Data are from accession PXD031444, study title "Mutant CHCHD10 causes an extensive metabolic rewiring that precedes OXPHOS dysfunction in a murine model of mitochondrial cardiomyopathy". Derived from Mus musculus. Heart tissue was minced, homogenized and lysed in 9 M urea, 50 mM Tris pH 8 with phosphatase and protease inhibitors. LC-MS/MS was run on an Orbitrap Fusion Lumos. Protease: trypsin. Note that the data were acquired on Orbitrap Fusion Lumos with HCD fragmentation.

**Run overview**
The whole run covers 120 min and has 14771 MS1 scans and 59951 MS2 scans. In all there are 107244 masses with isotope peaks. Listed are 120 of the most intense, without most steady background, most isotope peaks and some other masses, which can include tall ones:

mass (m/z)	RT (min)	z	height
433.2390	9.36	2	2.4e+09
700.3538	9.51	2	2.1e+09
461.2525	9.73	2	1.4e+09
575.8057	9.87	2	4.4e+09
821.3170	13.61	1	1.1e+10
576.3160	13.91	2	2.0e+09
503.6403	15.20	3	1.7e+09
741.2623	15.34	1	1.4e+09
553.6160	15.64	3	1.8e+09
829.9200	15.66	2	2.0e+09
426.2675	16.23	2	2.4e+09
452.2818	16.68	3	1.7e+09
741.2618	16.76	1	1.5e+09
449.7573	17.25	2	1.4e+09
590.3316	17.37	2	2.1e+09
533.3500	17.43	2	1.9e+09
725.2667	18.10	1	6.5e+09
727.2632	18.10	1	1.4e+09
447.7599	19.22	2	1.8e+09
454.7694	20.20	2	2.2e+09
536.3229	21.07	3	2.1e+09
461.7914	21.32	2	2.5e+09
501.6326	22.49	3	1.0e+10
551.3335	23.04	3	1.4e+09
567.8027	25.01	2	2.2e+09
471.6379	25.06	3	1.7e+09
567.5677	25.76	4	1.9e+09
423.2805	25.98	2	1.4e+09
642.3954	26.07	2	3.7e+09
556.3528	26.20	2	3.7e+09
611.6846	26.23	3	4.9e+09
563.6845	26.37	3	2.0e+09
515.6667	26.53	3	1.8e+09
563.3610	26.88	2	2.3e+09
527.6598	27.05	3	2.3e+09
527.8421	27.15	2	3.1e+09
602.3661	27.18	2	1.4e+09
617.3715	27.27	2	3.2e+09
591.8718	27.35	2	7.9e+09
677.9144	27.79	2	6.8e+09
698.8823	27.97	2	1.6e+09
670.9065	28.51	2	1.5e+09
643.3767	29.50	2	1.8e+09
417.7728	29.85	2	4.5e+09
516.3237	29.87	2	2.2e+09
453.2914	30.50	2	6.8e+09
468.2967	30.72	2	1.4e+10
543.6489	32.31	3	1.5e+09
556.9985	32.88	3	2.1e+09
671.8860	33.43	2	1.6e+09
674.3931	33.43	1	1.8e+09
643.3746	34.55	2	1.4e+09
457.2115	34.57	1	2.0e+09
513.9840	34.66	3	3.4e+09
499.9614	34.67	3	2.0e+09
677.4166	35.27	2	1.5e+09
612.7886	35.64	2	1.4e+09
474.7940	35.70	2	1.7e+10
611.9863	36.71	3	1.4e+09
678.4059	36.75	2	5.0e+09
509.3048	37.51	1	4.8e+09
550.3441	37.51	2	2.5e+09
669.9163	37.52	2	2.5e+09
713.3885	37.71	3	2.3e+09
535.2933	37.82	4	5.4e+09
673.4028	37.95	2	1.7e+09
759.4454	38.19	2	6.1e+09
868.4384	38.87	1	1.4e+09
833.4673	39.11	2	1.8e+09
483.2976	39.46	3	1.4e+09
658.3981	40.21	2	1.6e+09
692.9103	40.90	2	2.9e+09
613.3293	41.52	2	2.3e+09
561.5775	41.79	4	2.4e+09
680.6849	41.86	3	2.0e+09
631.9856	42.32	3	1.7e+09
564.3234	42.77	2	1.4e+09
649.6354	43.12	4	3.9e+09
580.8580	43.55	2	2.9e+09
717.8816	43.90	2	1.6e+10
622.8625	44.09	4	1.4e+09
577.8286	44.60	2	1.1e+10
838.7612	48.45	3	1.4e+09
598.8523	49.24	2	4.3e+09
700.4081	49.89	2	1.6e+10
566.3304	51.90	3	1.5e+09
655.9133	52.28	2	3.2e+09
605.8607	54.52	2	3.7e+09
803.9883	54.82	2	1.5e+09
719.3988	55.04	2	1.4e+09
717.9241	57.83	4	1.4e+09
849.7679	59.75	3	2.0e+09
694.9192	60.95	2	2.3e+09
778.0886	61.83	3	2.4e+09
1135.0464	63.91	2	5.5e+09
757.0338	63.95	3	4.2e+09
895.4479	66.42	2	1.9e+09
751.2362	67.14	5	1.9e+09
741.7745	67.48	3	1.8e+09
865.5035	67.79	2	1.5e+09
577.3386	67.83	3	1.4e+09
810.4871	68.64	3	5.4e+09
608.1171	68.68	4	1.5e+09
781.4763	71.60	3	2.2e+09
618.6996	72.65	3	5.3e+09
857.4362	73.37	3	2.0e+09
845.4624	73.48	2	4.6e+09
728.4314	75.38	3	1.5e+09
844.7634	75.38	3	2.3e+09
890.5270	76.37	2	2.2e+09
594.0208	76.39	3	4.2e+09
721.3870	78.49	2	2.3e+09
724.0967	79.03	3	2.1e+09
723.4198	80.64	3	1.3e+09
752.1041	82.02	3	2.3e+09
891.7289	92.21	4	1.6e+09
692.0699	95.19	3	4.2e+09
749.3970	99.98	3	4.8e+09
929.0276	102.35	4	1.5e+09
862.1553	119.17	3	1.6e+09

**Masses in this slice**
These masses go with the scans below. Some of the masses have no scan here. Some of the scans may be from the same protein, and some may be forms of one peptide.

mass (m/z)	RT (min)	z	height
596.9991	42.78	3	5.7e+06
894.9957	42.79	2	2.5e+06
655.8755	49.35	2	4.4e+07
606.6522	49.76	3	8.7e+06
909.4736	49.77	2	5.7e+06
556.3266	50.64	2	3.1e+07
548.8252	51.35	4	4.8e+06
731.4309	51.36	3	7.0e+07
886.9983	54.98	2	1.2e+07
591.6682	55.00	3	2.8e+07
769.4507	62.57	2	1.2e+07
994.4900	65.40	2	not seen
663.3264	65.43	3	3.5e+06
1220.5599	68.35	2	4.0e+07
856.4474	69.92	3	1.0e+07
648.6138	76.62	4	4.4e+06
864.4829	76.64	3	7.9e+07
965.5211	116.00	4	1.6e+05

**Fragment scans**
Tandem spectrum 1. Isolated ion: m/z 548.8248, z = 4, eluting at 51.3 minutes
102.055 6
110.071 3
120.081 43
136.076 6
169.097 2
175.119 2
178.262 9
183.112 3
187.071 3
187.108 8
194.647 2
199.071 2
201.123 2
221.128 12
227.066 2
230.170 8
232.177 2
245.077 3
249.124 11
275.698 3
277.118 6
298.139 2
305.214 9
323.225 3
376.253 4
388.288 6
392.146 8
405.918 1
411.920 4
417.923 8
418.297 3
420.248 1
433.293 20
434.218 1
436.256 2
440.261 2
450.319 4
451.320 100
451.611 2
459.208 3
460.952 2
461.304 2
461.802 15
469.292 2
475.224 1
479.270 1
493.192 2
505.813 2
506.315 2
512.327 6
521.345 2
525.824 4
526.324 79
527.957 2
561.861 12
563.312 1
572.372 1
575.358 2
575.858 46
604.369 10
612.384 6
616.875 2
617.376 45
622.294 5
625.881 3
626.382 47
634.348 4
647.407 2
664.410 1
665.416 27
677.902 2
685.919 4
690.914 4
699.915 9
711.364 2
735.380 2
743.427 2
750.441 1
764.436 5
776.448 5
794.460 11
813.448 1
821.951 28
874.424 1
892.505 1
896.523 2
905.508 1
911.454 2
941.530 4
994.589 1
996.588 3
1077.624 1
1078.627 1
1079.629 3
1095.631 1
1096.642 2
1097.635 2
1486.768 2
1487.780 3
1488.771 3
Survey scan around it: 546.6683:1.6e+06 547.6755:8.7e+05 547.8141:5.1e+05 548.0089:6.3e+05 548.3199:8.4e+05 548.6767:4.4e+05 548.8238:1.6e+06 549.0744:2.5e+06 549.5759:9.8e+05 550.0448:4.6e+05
Potential peptides:
  [+304.2071]-AGK[+304.2071]GEVTFEDVK[+304.2071]: almost certain
Protein: Electrogenic aspartate/glutamate antiporter SLC25A13, mitochondrial (Slc25a13, Q9QXX4)
Assigned peaks:
Imm-E: 102.055
Imm-F: 120.081
VT-H2O internal: 183.112
GE internal: 187.071
VT internal: 201.123
TF-CO internal: 221.128
ED-H2O internal: 227.066
ED internal: 245.077
TF internal: 249.124
y2(2+): 275.698
FE internal: 277.118
intact tag: 305.214
b1: 376.253
FED internal: 392.146
b3(2+): 433.293
y1: 451.320
b4(2+): 461.802
TFED internal: 493.192
b5(2+): 526.324
b6(2+): 575.858
b7-H2O(2+): 617.376
b7(2+): 626.382
y3-H2O: 647.407
y3: 665.416
b8-H2O(2+): 690.914
b8(2+): 699.915
b9(2+): 764.436
y4-H2O: 776.448
y4: 794.460
b10(2+): 821.951
y5: 941.530
prec(2+): 1096.642

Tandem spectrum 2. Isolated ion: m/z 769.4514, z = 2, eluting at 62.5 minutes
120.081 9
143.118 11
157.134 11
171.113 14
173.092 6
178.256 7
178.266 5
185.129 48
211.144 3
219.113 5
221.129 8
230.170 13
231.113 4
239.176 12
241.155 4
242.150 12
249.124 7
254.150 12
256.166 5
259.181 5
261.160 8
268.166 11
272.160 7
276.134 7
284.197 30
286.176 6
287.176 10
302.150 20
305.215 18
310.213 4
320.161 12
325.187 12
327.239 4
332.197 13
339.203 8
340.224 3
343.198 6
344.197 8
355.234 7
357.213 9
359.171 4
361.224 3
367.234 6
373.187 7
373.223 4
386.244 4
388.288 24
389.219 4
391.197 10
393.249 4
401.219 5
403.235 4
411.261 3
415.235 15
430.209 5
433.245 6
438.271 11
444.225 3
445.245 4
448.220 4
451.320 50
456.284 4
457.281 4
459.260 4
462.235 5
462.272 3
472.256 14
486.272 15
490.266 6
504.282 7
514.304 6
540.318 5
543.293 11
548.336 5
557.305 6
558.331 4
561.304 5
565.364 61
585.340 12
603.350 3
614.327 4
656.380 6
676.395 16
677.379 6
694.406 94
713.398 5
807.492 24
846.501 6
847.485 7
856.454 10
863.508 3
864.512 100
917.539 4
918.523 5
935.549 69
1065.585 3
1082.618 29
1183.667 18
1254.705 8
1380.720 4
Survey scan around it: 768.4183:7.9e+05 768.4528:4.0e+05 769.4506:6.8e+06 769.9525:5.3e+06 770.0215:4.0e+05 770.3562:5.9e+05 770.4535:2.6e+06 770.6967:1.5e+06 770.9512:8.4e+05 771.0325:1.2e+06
Potential peptides:
  LAVATFAGIENK[+304.2071]: almost certain
Protein: Electrogenic aspartate/glutamate antiporter SLC25A13, mitochondrial (Slc25a13, Q9QXX4)
Assigned peaks:
Imm-F: 120.081
AV-CO internal: 143.118
a2: 157.134
AV internal: 171.113
AT internal: 173.092
b2: 185.129
FA internal: 219.113
TF-CO internal: 221.129
TF-H2O internal: 231.113
AVA internal: 242.150
TF internal: 249.124
VAT-H2O internal: 254.150
VAT internal: 272.160
FAG internal: 276.134
b3: 284.197
ATF-H2O internal: 302.150
intact tag: 305.215
ATF internal: 320.161
a4: 327.239
AVAT internal: 343.198
b4: 355.234
FAGI internal: 389.219
ATFA internal: 391.197
b5-H2O: 438.271
y1: 451.320
b5: 456.284
y2-NH3: 548.336
y2: 565.364
b6-H2O: 585.340
b6: 603.350
b7-H2O: 656.380
y3-H2O: 676.395
y3: 694.406
b8-H2O: 713.398
y4: 807.492
y5-H2O: 846.501
y5-NH3: 847.485
y5: 864.512
y6-H2O: 917.539
y6-NH3: 918.523
y6: 935.549
y7-NH3: 1065.585
y7: 1082.618
y8: 1183.667
y9: 1254.705

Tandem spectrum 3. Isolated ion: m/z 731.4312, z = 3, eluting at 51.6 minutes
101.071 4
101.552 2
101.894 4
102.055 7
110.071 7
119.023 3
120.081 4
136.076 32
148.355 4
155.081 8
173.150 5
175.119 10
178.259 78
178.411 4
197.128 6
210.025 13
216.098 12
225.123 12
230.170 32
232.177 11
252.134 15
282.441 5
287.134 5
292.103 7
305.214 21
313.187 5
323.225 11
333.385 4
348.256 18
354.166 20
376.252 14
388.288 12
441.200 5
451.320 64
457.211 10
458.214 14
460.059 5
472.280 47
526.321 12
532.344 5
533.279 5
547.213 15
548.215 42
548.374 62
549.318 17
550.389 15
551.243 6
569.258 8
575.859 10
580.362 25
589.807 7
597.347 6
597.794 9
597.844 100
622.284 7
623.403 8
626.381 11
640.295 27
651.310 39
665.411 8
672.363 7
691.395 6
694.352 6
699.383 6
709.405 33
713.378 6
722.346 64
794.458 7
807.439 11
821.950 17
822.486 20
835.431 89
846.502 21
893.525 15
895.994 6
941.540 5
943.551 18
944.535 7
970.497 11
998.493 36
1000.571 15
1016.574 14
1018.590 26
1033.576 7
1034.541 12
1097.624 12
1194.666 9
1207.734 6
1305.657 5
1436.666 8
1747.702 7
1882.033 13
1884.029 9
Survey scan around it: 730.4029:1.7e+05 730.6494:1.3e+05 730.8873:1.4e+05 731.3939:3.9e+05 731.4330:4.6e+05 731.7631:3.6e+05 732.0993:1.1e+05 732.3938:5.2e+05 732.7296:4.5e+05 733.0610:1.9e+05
Same neutral mass as scan 1, in a different charge state and at about the same time. Recurring here: that scan's b1, b5(2+), b6(2+), b7(2+), b10(2+), y1, y3 and y4.
Potential peptides:
  [+304.2071]-AGK[+304.2071]GEVTFEDVK[+304.2071]: highly likely
Protein: Electrogenic aspartate/glutamate antiporter SLC25A13, mitochondrial (Slc25a13, Q9QXX4)
Assigned peaks:
Imm-E: 102.055
Imm-F: 120.081
intact tag: 305.214
a1: 348.256
b1: 376.252
y1: 451.320
b5(2+): 526.321
y2: 550.389
b6(2+): 575.859
b7(2+): 626.381
y3: 665.411
y4: 794.458
b10(2+): 821.950
Another precursor seems to contribute: [+304.2071]-AC[+57.0215]DALYPPGPPSNPK[+304.2071] (3+), giving y2 548.374, b3 651.310, b4 722.346, b5 835.431, y5 846.502, y6 943.551, b6 998.493, y7 1000.571, y8 1097.624

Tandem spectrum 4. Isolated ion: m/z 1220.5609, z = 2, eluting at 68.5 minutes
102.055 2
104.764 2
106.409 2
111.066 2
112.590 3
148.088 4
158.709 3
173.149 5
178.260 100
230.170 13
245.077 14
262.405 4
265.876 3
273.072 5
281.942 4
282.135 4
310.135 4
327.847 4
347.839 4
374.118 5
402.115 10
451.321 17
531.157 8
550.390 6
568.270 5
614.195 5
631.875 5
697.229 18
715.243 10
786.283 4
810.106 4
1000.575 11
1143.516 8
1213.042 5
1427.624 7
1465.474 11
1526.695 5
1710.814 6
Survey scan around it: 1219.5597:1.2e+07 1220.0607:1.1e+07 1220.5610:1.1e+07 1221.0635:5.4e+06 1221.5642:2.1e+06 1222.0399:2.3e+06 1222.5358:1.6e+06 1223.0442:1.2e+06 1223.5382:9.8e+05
Potential peptides: no confident match

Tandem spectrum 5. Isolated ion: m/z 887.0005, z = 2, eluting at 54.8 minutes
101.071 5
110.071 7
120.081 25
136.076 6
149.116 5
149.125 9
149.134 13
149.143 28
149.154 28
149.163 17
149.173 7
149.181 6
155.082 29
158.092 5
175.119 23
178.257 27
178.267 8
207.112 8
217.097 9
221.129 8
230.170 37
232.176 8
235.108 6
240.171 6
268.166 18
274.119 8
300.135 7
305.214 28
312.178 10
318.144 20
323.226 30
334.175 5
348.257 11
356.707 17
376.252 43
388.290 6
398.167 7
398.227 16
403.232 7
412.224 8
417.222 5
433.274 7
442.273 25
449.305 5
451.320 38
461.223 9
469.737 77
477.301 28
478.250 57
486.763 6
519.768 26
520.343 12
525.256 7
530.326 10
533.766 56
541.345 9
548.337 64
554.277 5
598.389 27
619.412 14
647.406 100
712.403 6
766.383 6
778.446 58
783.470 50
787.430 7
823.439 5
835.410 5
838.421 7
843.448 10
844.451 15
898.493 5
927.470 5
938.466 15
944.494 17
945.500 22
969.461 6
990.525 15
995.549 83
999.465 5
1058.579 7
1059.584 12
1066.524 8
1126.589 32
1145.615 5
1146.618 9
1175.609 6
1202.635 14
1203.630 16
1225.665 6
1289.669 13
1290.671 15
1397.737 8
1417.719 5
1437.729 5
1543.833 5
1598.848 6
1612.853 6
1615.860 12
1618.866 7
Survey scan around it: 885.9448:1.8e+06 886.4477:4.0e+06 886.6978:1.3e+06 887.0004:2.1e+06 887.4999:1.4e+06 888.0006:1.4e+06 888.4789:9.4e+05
Potential peptides:
  [+304.2071]-ATAVMPDGQFK[+304.2071]: almost certain
Protein: Peroxiredoxin-1 (Prdx1, P35700)
Assigned peaks:
Imm-Q: 101.071
Imm-F: 120.081
intact tag: 305.214
a1: 348.257
b1: 376.252
PDGQ internal: 398.167
a2: 449.305
y1: 451.320
b2: 477.301
a3: 520.343
b3-H2O: 530.326
b3: 548.337
y2: 598.389
a4: 619.412
b4: 647.406
b5: 778.446
y4: 783.470
y5: 898.493
b7: 990.525
y6: 995.549
y7: 1126.589
b9: 1175.609
y8: 1225.665
y10: 1397.737

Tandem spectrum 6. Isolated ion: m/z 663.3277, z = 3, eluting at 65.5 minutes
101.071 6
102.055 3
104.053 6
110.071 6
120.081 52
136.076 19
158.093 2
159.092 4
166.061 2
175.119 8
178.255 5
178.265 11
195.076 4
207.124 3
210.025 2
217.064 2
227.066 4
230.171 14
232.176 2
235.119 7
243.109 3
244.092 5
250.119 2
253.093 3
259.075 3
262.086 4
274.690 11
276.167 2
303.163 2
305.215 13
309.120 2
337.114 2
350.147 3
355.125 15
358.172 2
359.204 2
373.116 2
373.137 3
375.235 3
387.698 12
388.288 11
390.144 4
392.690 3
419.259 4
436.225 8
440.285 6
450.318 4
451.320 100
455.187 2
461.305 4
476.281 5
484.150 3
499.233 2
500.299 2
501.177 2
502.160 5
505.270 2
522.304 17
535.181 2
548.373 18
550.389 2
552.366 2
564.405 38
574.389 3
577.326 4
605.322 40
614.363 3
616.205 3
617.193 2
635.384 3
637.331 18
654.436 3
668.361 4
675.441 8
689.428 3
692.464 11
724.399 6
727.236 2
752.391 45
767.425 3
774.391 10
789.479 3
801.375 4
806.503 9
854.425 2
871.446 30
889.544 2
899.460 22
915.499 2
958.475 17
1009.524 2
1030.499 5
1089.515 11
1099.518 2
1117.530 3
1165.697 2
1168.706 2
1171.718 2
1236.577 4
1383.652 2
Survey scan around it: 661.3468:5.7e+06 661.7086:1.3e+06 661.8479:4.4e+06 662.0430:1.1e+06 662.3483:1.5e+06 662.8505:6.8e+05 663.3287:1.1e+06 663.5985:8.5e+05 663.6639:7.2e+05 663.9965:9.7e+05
Potential peptides:
  [+304.2071]-NGEFFMSPHDFVTR: almost certain
Protein: Electrogenic aspartate/glutamate antiporter SLC25A13, mitochondrial (Slc25a13, Q9QXX4)
Assigned peaks:
Imm-E: 102.055
Imm-M: 104.053
Imm-H: 110.071
Imm-F: 120.081
y1-NH3: 158.093
y1: 175.119
PH-CO internal: 207.124
PH internal: 235.119
HD internal: 253.093
y2: 276.167
intact tag: 305.215
PHD internal: 350.147
y3: 375.235
y6(2+): 387.698
b1: 419.259
y7(2+): 436.225
b2: 476.281
HDFV internal: 499.233
y4: 522.304
a3: 577.326
b3: 605.322
y5: 637.331
a4: 724.399
b4: 752.391
y6: 774.391
y7: 871.446
b5: 899.460
y8: 958.475
b6: 1030.499
y9: 1089.515
b7-H2O: 1099.518
b7: 1117.530
y10: 1236.577
y11: 1383.652

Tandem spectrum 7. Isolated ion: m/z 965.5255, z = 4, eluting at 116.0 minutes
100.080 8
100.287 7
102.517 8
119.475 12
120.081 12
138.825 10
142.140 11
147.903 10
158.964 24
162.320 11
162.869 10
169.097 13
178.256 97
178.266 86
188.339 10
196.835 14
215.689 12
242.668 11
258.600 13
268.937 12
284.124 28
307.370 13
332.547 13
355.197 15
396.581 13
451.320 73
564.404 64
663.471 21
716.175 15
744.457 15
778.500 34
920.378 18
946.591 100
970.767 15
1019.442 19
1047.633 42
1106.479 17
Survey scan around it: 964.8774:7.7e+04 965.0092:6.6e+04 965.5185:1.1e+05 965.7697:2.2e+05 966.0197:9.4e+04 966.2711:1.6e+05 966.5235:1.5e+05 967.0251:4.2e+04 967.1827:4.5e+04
Potential peptides:
  ASFANEDGQVSP[+15.9949]GSLLLAGAIAGMPAASLVTPADVIK[+304.2071]: about even
  ASFANEDGQVSPGSLLLAGAIAGM[+15.9949]PAASLVTPADVIK[+304.2071]: less likely
The peaks do not settle the modification site.
Protein: Electrogenic aspartate/glutamate antiporter SLC25A13, mitochondrial (Slc25a13, Q9QXX4)
Assigned peaks for the first candidate:
Imm-F: 120.081
PA internal: 169.097
PAD internal: 284.124
y1: 451.320
y2: 564.404
y3: 663.471
y4: 778.500
b9: 920.378
y6: 946.591
b10: 1019.442
y7: 1047.633
b11: 1106.479

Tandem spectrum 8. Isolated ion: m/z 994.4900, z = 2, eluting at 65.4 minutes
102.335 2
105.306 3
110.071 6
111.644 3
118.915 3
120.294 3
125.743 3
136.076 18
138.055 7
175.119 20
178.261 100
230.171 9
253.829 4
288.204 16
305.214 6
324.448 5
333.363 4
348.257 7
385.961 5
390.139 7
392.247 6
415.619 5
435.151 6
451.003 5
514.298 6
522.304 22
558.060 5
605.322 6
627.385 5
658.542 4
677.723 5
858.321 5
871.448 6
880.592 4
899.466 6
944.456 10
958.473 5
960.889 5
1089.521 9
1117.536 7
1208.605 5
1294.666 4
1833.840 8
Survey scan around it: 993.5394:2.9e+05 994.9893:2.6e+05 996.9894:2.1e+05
The same neutral mass as scan 6, in a different charge state and at about the same time. The peaks in common include scan 6's b3, b5, b7, y1, y4, y7, y8 and y9.
Potential peptides:
  [+304.2071]-NGEFFMSPHDFVTR: highly likely
Protein: Electrogenic aspartate/glutamate antiporter SLC25A13, mitochondrial (Slc25a13, Q9QXX4)
Assigned peaks:
Imm-H: 110.071
y1: 175.119
intact tag: 305.214
y4: 522.304
b3: 605.322
y7: 871.448
b5: 899.466
y8: 958.473
y9: 1089.521
b7: 1117.536

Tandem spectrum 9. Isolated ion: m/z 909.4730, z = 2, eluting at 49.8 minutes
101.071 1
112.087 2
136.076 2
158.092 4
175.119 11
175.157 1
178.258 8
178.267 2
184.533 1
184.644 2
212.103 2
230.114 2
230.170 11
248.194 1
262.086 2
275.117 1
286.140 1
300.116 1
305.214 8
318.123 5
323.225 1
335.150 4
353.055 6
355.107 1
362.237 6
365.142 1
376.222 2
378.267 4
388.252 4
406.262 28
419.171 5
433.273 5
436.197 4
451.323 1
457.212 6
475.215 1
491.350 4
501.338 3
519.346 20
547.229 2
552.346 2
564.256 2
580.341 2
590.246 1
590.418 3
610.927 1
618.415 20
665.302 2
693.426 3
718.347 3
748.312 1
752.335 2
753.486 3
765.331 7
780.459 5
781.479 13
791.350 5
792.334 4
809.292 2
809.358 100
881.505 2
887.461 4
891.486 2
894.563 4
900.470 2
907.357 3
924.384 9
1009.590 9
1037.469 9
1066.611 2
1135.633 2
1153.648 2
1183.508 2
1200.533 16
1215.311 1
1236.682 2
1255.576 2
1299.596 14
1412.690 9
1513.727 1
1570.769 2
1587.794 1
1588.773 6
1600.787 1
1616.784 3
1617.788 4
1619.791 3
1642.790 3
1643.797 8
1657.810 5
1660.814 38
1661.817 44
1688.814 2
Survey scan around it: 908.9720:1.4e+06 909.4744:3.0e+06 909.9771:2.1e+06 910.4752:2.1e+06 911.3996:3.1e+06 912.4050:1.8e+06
Potential peptides:
  [+304.2071]-TIVYLDGSTQTC[+57.0215]R: almost certain
Protein: 5'-nucleotidase (Nt5e, Q61503)
Assigned peaks:
Imm-Q: 101.071
Imm-R-NH3: 112.087
Imm-Y: 136.076
y1-NH3: 158.092
y1: 175.119
TQ-H2O internal: 212.103
TQ internal: 230.114
TC[+57.0215] internal: 262.086
LDG internal: 286.140
intact tag: 305.214
y2-NH3: 318.123
y2: 335.150
IVY internal: 376.222
a1: 378.267
b1: 406.262
y3-NH3: 419.171
y3: 436.197
a2: 491.350
b2-H2O: 501.338
b2: 519.346
y4-NH3: 547.229
y4: 564.256
a3: 590.418
b3: 618.415
y5: 665.302
y6: 752.335
a4: 753.486
b4: 781.479
y7-H2O: 791.350
y7-NH3: 792.334
y7: 809.358
b5: 894.563
prec-H2O(2+): 900.470
y8-NH3: 907.357
y8: 924.384
b6: 1009.590
y9: 1037.469
b7: 1066.611
b8-H2O: 1135.633
b8: 1153.648
y10-NH3: 1183.508
y10: 1200.533
b9-H2O: 1236.682
y11: 1299.596
y12: 1412.690

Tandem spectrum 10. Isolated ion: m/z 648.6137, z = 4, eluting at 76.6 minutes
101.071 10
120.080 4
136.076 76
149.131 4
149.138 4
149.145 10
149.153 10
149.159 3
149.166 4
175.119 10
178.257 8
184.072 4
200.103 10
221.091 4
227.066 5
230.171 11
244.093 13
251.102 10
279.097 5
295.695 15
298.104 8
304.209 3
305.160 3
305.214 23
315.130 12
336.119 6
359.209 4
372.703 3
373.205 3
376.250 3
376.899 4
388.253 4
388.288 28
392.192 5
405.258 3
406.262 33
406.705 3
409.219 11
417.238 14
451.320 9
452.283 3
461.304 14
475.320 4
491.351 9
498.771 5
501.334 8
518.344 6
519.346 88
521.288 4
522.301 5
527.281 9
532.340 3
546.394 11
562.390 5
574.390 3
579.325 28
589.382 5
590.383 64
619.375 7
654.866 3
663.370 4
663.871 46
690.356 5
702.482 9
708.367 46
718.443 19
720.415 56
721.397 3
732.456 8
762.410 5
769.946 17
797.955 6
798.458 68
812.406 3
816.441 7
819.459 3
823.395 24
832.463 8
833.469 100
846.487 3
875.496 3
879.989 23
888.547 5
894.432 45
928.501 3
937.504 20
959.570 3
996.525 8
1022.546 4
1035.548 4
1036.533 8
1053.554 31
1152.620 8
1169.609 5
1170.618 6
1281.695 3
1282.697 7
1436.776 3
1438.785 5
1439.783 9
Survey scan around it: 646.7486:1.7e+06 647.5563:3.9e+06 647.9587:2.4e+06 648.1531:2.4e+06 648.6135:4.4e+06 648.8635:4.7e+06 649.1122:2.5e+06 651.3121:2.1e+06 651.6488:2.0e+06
Potential peptides:
  [+304.2071]-TIAQDYGVLK[+304.2071]ADEGISFR: almost certain
Protein: Peroxiredoxin-1 (Prdx1, P35700)
Assigned peaks:
Imm-Q: 101.071
Imm-F: 120.080
Imm-Y: 136.076
y1: 175.119
AQ internal: 200.103
YG internal: 221.091
QD internal: 244.093
DY-CO internal: 251.102
DY internal: 279.097
y2-NH3: 305.160
intact tag: 305.214
AQD internal: 315.130
DYG internal: 336.119
y3-NH3: 392.192
b1: 406.262
y3: 409.219
a2: 491.351
b2-H2O: 501.334
b2: 519.346
y4: 522.301
LK[+304.2071] internal: 546.394
a3: 562.390
y5: 579.325
b3: 590.383
K[+304.2071]AD internal: 619.375
y9-H2O(2+): 654.866
y9(2+): 663.871
y6-H2O: 690.356
GVLK[+304.2071] internal: 702.482
y6: 708.367
b4: 718.443
y10(2+): 720.415
LK[+304.2071]AD internal: 732.456
y11(2+): 769.946
y12(2+): 798.458
b5-NH3: 816.441
y7: 823.395
b5: 833.469
y13(2+): 879.989
y8: 894.432
y14-H2O(2+): 928.501
y14(2+): 937.504
b6: 996.525
b7-H2O: 1035.548
b7-NH3: 1036.533
b7: 1053.554
b8: 1152.620

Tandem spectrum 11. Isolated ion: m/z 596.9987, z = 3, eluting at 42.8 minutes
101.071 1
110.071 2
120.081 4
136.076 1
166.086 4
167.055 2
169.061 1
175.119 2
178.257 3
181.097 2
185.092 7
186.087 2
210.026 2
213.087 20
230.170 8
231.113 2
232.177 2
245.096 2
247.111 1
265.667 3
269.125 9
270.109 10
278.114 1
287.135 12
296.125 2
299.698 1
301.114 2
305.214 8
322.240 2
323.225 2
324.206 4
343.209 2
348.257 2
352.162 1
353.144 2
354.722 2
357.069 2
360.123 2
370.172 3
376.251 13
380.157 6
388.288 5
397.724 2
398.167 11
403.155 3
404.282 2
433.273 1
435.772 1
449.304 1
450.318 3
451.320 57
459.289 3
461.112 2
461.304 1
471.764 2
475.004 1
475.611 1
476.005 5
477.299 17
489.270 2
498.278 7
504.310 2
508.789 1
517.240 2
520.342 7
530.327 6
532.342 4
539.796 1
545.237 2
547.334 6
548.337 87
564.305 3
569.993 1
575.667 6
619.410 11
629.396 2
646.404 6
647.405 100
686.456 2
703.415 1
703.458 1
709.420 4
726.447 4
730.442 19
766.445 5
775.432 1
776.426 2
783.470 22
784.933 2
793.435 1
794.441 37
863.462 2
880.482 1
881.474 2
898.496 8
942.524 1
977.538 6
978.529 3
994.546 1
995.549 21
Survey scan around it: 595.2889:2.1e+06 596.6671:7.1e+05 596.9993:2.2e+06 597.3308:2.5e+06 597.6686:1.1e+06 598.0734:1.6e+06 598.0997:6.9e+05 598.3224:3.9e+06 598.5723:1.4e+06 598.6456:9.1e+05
Compared with scan 5, this peptide measures about 15.99 Da heavier. Shared peaks include scan 5's b1, b2, b3, b4, y1, y4, y5 and y6. Shifted by that mass: scan 5's b5 to 794.441.
Potential peptides:
  [+304.2071]-ATAVM[+15.9949]PDGQFK[+304.2071]: almost certain
Protein: Peroxiredoxin-1 (Prdx1, P35700)
Assigned peaks:
Imm-Q: 101.071
Imm-F: 120.081
PD-CO internal: 185.092
GQ internal: 186.087
PD internal: 213.087
M[+15.9949]P internal: 245.096
VM[+15.9949] internal: 247.111
PDG internal: 270.109
y2(2+): 299.698
DGQ internal: 301.114
intact tag: 305.214
a1: 348.257
M[+15.9949]PD internal: 360.123
b1: 376.251
PDGQ internal: 398.167
a2: 449.304
y1: 451.320
b2-H2O: 459.289
b2: 477.299
y6-H2O(2+): 489.270
y6(2+): 498.278
a3: 520.342
b3-H2O: 530.327
PDGQF internal: 545.237
b3: 548.337
prec-CH4SO(3+): 575.667
a4: 619.410
b4-H2O: 629.396
b4: 647.405
y3-NH3: 709.420
y3: 726.447
b5-CH4SO: 730.442
y4-NH3: 766.445
b5-H2O: 776.426
y4: 783.470
b5: 794.441
y5-H2O: 880.482
y5-NH3: 881.474
y5: 898.496
b7-CH4SO: 942.524
y6-H2O: 977.538
y6-NH3: 978.529
y6: 995.549

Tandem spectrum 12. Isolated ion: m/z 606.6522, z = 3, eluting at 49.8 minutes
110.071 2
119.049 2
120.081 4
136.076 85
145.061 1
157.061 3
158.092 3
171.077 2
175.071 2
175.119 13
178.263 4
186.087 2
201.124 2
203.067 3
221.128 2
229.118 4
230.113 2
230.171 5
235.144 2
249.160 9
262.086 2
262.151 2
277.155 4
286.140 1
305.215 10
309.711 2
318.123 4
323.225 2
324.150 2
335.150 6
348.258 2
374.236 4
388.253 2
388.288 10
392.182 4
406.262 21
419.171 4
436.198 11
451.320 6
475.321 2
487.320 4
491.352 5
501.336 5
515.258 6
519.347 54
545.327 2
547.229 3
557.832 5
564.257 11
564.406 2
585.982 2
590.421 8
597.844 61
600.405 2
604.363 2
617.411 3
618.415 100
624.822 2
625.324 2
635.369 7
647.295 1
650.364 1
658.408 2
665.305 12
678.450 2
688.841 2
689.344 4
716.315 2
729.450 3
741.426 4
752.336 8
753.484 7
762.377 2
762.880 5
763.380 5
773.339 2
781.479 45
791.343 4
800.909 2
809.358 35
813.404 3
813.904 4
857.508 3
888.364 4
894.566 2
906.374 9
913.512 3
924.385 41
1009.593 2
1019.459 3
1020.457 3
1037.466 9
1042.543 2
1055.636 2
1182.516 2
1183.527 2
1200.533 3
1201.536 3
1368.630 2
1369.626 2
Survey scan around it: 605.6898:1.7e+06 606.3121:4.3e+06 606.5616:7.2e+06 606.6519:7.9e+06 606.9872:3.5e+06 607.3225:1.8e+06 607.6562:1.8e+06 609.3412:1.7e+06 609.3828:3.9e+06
The same neutral mass as scan 9, at another charge and at about the same time. Recurring here: scan 9's y3, y4, y5, y6, y7, y8, y9 and y10.
Potential peptides:
  [+304.2071]-TIVYLDGSTQTC[+57.0215]R: almost certain
Protein: 5'-nucleotidase (Nt5e, Q61503)
Assigned peaks:
Imm-Y: 136.076
GS internal: 145.061
y1-NH3: 158.092
y1: 175.119
LD-CO internal: 201.124
LD internal: 229.118
TQ internal: 230.113
YL-CO internal: 249.160
TC[+57.0215] internal: 262.086
YL internal: 277.155
LDG internal: 286.140
intact tag: 305.215
y2-NH3: 318.123
y5-H2O(2+): 324.150
y2: 335.150
YLD internal: 392.182
b1: 406.262
y3-NH3: 419.171
y3: 436.198
a2: 491.352
b2-H2O: 501.336
b2: 519.347
y4-NH3: 547.229
y4: 564.257
a3: 590.421
b3-H2O: 600.405
b3: 618.415
y5-H2O: 647.295
y5: 665.305
y6: 752.336
a4: 753.484
b4: 781.479
y7-H2O: 791.343
y7: 809.358
b5: 894.566
y8-H2O: 906.374
y8: 924.385
b6: 1009.593
y9-H2O: 1019.459
y9-H2O M+1: 1020.457
y9: 1037.466
y10-H2O: 1182.516
y10-H2O M+1: 1183.527
y10: 1200.533
y10 M+1: 1201.536

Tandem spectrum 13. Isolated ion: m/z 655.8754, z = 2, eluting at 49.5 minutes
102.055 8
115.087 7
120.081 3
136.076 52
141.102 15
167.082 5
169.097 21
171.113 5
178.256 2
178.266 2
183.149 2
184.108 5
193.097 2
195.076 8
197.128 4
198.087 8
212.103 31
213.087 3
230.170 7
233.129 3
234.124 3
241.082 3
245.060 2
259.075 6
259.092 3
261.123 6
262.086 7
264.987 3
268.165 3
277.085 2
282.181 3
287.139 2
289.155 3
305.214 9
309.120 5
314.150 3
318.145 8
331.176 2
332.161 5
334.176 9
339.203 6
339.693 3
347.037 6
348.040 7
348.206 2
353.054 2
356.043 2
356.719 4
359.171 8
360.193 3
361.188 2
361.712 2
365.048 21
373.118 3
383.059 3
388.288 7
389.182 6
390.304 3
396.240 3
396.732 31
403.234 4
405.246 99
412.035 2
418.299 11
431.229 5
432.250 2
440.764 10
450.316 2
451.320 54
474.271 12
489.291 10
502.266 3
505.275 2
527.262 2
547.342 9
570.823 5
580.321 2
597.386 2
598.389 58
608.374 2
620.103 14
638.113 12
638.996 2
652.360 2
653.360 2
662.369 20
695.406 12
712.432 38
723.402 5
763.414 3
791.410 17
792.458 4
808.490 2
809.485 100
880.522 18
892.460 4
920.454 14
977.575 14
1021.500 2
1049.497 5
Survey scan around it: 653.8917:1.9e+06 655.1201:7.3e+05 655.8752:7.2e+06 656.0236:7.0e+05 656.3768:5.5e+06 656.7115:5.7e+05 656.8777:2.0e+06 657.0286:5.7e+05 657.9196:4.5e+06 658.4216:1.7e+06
Potential peptides:
  IGYPAPNFK[+304.2071]: almost certain
Protein: Peroxiredoxin-1 (Prdx1, P35700)
Assigned peaks:
Imm-F: 120.081
Imm-Y: 136.076
PA-CO internal: 141.102
PA internal: 169.097
b2: 171.113
PN-CO internal: 184.108
PN internal: 212.103
YP-CO internal: 233.129
YP internal: 261.123
intact tag: 305.214
GYP internal: 318.145
YPA internal: 332.161
b3: 334.176
PNF internal: 359.171
GYPA internal: 389.182
y4-NH3(2+): 396.732
a4: 403.234
y4(2+): 405.246
b4: 431.229
y5-NH3(2+): 432.250
y5(2+): 440.764
y1: 451.320
a5: 474.271
y6(2+): 489.291
b5: 502.266
PAPNF internal: 527.262
y7(2+): 570.823
y2: 598.389
y3-NH3: 695.406
y3: 712.432
y4-NH3: 792.458
y4: 809.485
y5: 880.522
y6: 977.575

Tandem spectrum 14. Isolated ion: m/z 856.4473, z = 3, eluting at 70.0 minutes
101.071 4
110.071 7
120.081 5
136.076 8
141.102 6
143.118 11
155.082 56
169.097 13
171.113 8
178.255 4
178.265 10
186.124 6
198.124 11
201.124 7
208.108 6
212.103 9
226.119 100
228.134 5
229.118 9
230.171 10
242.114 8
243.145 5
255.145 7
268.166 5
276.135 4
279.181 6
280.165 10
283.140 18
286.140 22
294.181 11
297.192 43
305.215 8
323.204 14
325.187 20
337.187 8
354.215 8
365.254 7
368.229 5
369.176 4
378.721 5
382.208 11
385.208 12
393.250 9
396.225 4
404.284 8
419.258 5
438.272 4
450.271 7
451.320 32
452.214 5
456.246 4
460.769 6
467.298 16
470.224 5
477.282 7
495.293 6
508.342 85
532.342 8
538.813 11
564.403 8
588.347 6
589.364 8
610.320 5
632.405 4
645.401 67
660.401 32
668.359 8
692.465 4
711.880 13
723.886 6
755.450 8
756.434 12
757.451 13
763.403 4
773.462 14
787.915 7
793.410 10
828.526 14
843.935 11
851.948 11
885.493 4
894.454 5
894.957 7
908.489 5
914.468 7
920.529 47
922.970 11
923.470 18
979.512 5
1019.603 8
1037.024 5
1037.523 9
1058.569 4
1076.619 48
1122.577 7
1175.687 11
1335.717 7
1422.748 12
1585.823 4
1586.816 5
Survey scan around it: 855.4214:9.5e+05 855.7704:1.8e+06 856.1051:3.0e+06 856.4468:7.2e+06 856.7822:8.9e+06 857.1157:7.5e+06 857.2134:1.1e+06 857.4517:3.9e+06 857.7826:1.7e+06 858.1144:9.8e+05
Potential peptides: unidentified

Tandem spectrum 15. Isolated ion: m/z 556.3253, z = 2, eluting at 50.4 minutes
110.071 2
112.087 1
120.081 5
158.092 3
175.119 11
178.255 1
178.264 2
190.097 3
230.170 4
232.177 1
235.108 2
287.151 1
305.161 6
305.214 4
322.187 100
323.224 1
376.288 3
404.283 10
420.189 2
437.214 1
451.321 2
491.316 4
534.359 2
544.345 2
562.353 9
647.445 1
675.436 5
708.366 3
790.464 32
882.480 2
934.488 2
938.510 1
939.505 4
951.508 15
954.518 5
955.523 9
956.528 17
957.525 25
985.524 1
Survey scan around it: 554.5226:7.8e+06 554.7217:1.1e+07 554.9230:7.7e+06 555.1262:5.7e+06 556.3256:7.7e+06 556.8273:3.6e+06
Potential peptides:
  [+304.2071]-VSAIDFR: almost certain
Protein: Electrogenic aspartate/glutamate antiporter SLC25A13, mitochondrial (Slc25a13, Q9QXX4)
Assigned peaks:
Imm-R-NH3: 112.087
Imm-F: 120.081
y1-NH3: 158.092
y1: 175.119
y2-NH3: 305.161
intact tag: 305.214
y2: 322.187
a1: 376.288
b1: 404.283
y3-NH3: 420.189
y3: 437.214
b2: 491.316
a3: 534.359
b3-H2O: 544.345
b3: 562.353
a4: 647.445
b4: 675.436
y6: 708.366
b5: 790.464

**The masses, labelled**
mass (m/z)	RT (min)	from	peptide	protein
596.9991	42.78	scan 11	[+304.2071]-ATAVM[+15.9949]PDGQFK[+304.2071]	Prdx1
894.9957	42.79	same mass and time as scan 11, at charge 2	[+304.2071]-ATAVM[+15.9949]PDGQFK[+304.2071]	Prdx1
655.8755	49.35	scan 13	IGYPAPNFK[+304.2071]	Prdx1
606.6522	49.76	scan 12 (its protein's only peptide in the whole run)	[+304.2071]-TIVYLDGSTQTC[+57.0215]R	Nt5e (rests on one peptide)
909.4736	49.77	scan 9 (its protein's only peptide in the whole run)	[+304.2071]-TIVYLDGSTQTC[+57.0215]R	Nt5e (rests on one peptide)
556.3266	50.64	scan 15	[+304.2071]-VSAIDFR	Slc25a13
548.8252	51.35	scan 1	[+304.2071]-AGK[+304.2071]GEVTFEDVK[+304.2071]	Slc25a13
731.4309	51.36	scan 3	[+304.2071]-AGK[+304.2071]GEVTFEDVK[+304.2071]	Slc25a13
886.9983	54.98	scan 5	[+304.2071]-ATAVMPDGQFK[+304.2071]	Prdx1
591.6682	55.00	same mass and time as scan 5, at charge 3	[+304.2071]-ATAVMPDGQFK[+304.2071]	Prdx1
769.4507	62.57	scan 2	LAVATFAGIENK[+304.2071]	Slc25a13
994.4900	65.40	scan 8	[+304.2071]-NGEFFMSPHDFVTR	Slc25a13
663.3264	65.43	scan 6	[+304.2071]-NGEFFMSPHDFVTR	Slc25a13
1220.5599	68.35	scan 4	unlabelled	-
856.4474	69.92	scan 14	unlabelled	-
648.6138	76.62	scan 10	[+304.2071]-TIAQDYGVLK[+304.2071]ADEGISFR	Prdx1
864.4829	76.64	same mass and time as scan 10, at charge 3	[+304.2071]-TIAQDYGVLK[+304.2071]ADEGISFR	Prdx1
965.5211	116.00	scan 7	ASFANEDGQVSP[+15.9949]GSLLLAGAIAGMPAASLVTPADVIK[+304.2071] (site uncertain)	Slc25a13

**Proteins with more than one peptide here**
- Scans 1, 2, 3, 6, 7, 8 and 15: 5 peptides of Electrogenic aspartate/glutamate antiporter SLC25A13, mitochondrial (Slc25a13, Q9QXX4). These scans cover residues 30-43, 102-113, 178-184, 510-546 and 643-654 of its 676 residues.
- Scans 5, 10, 11 and 13: 3 peptides of Peroxiredoxin-1 (Prdx1, P35700). These scans cover residues 8-27 and 111-128 of its 199 residues.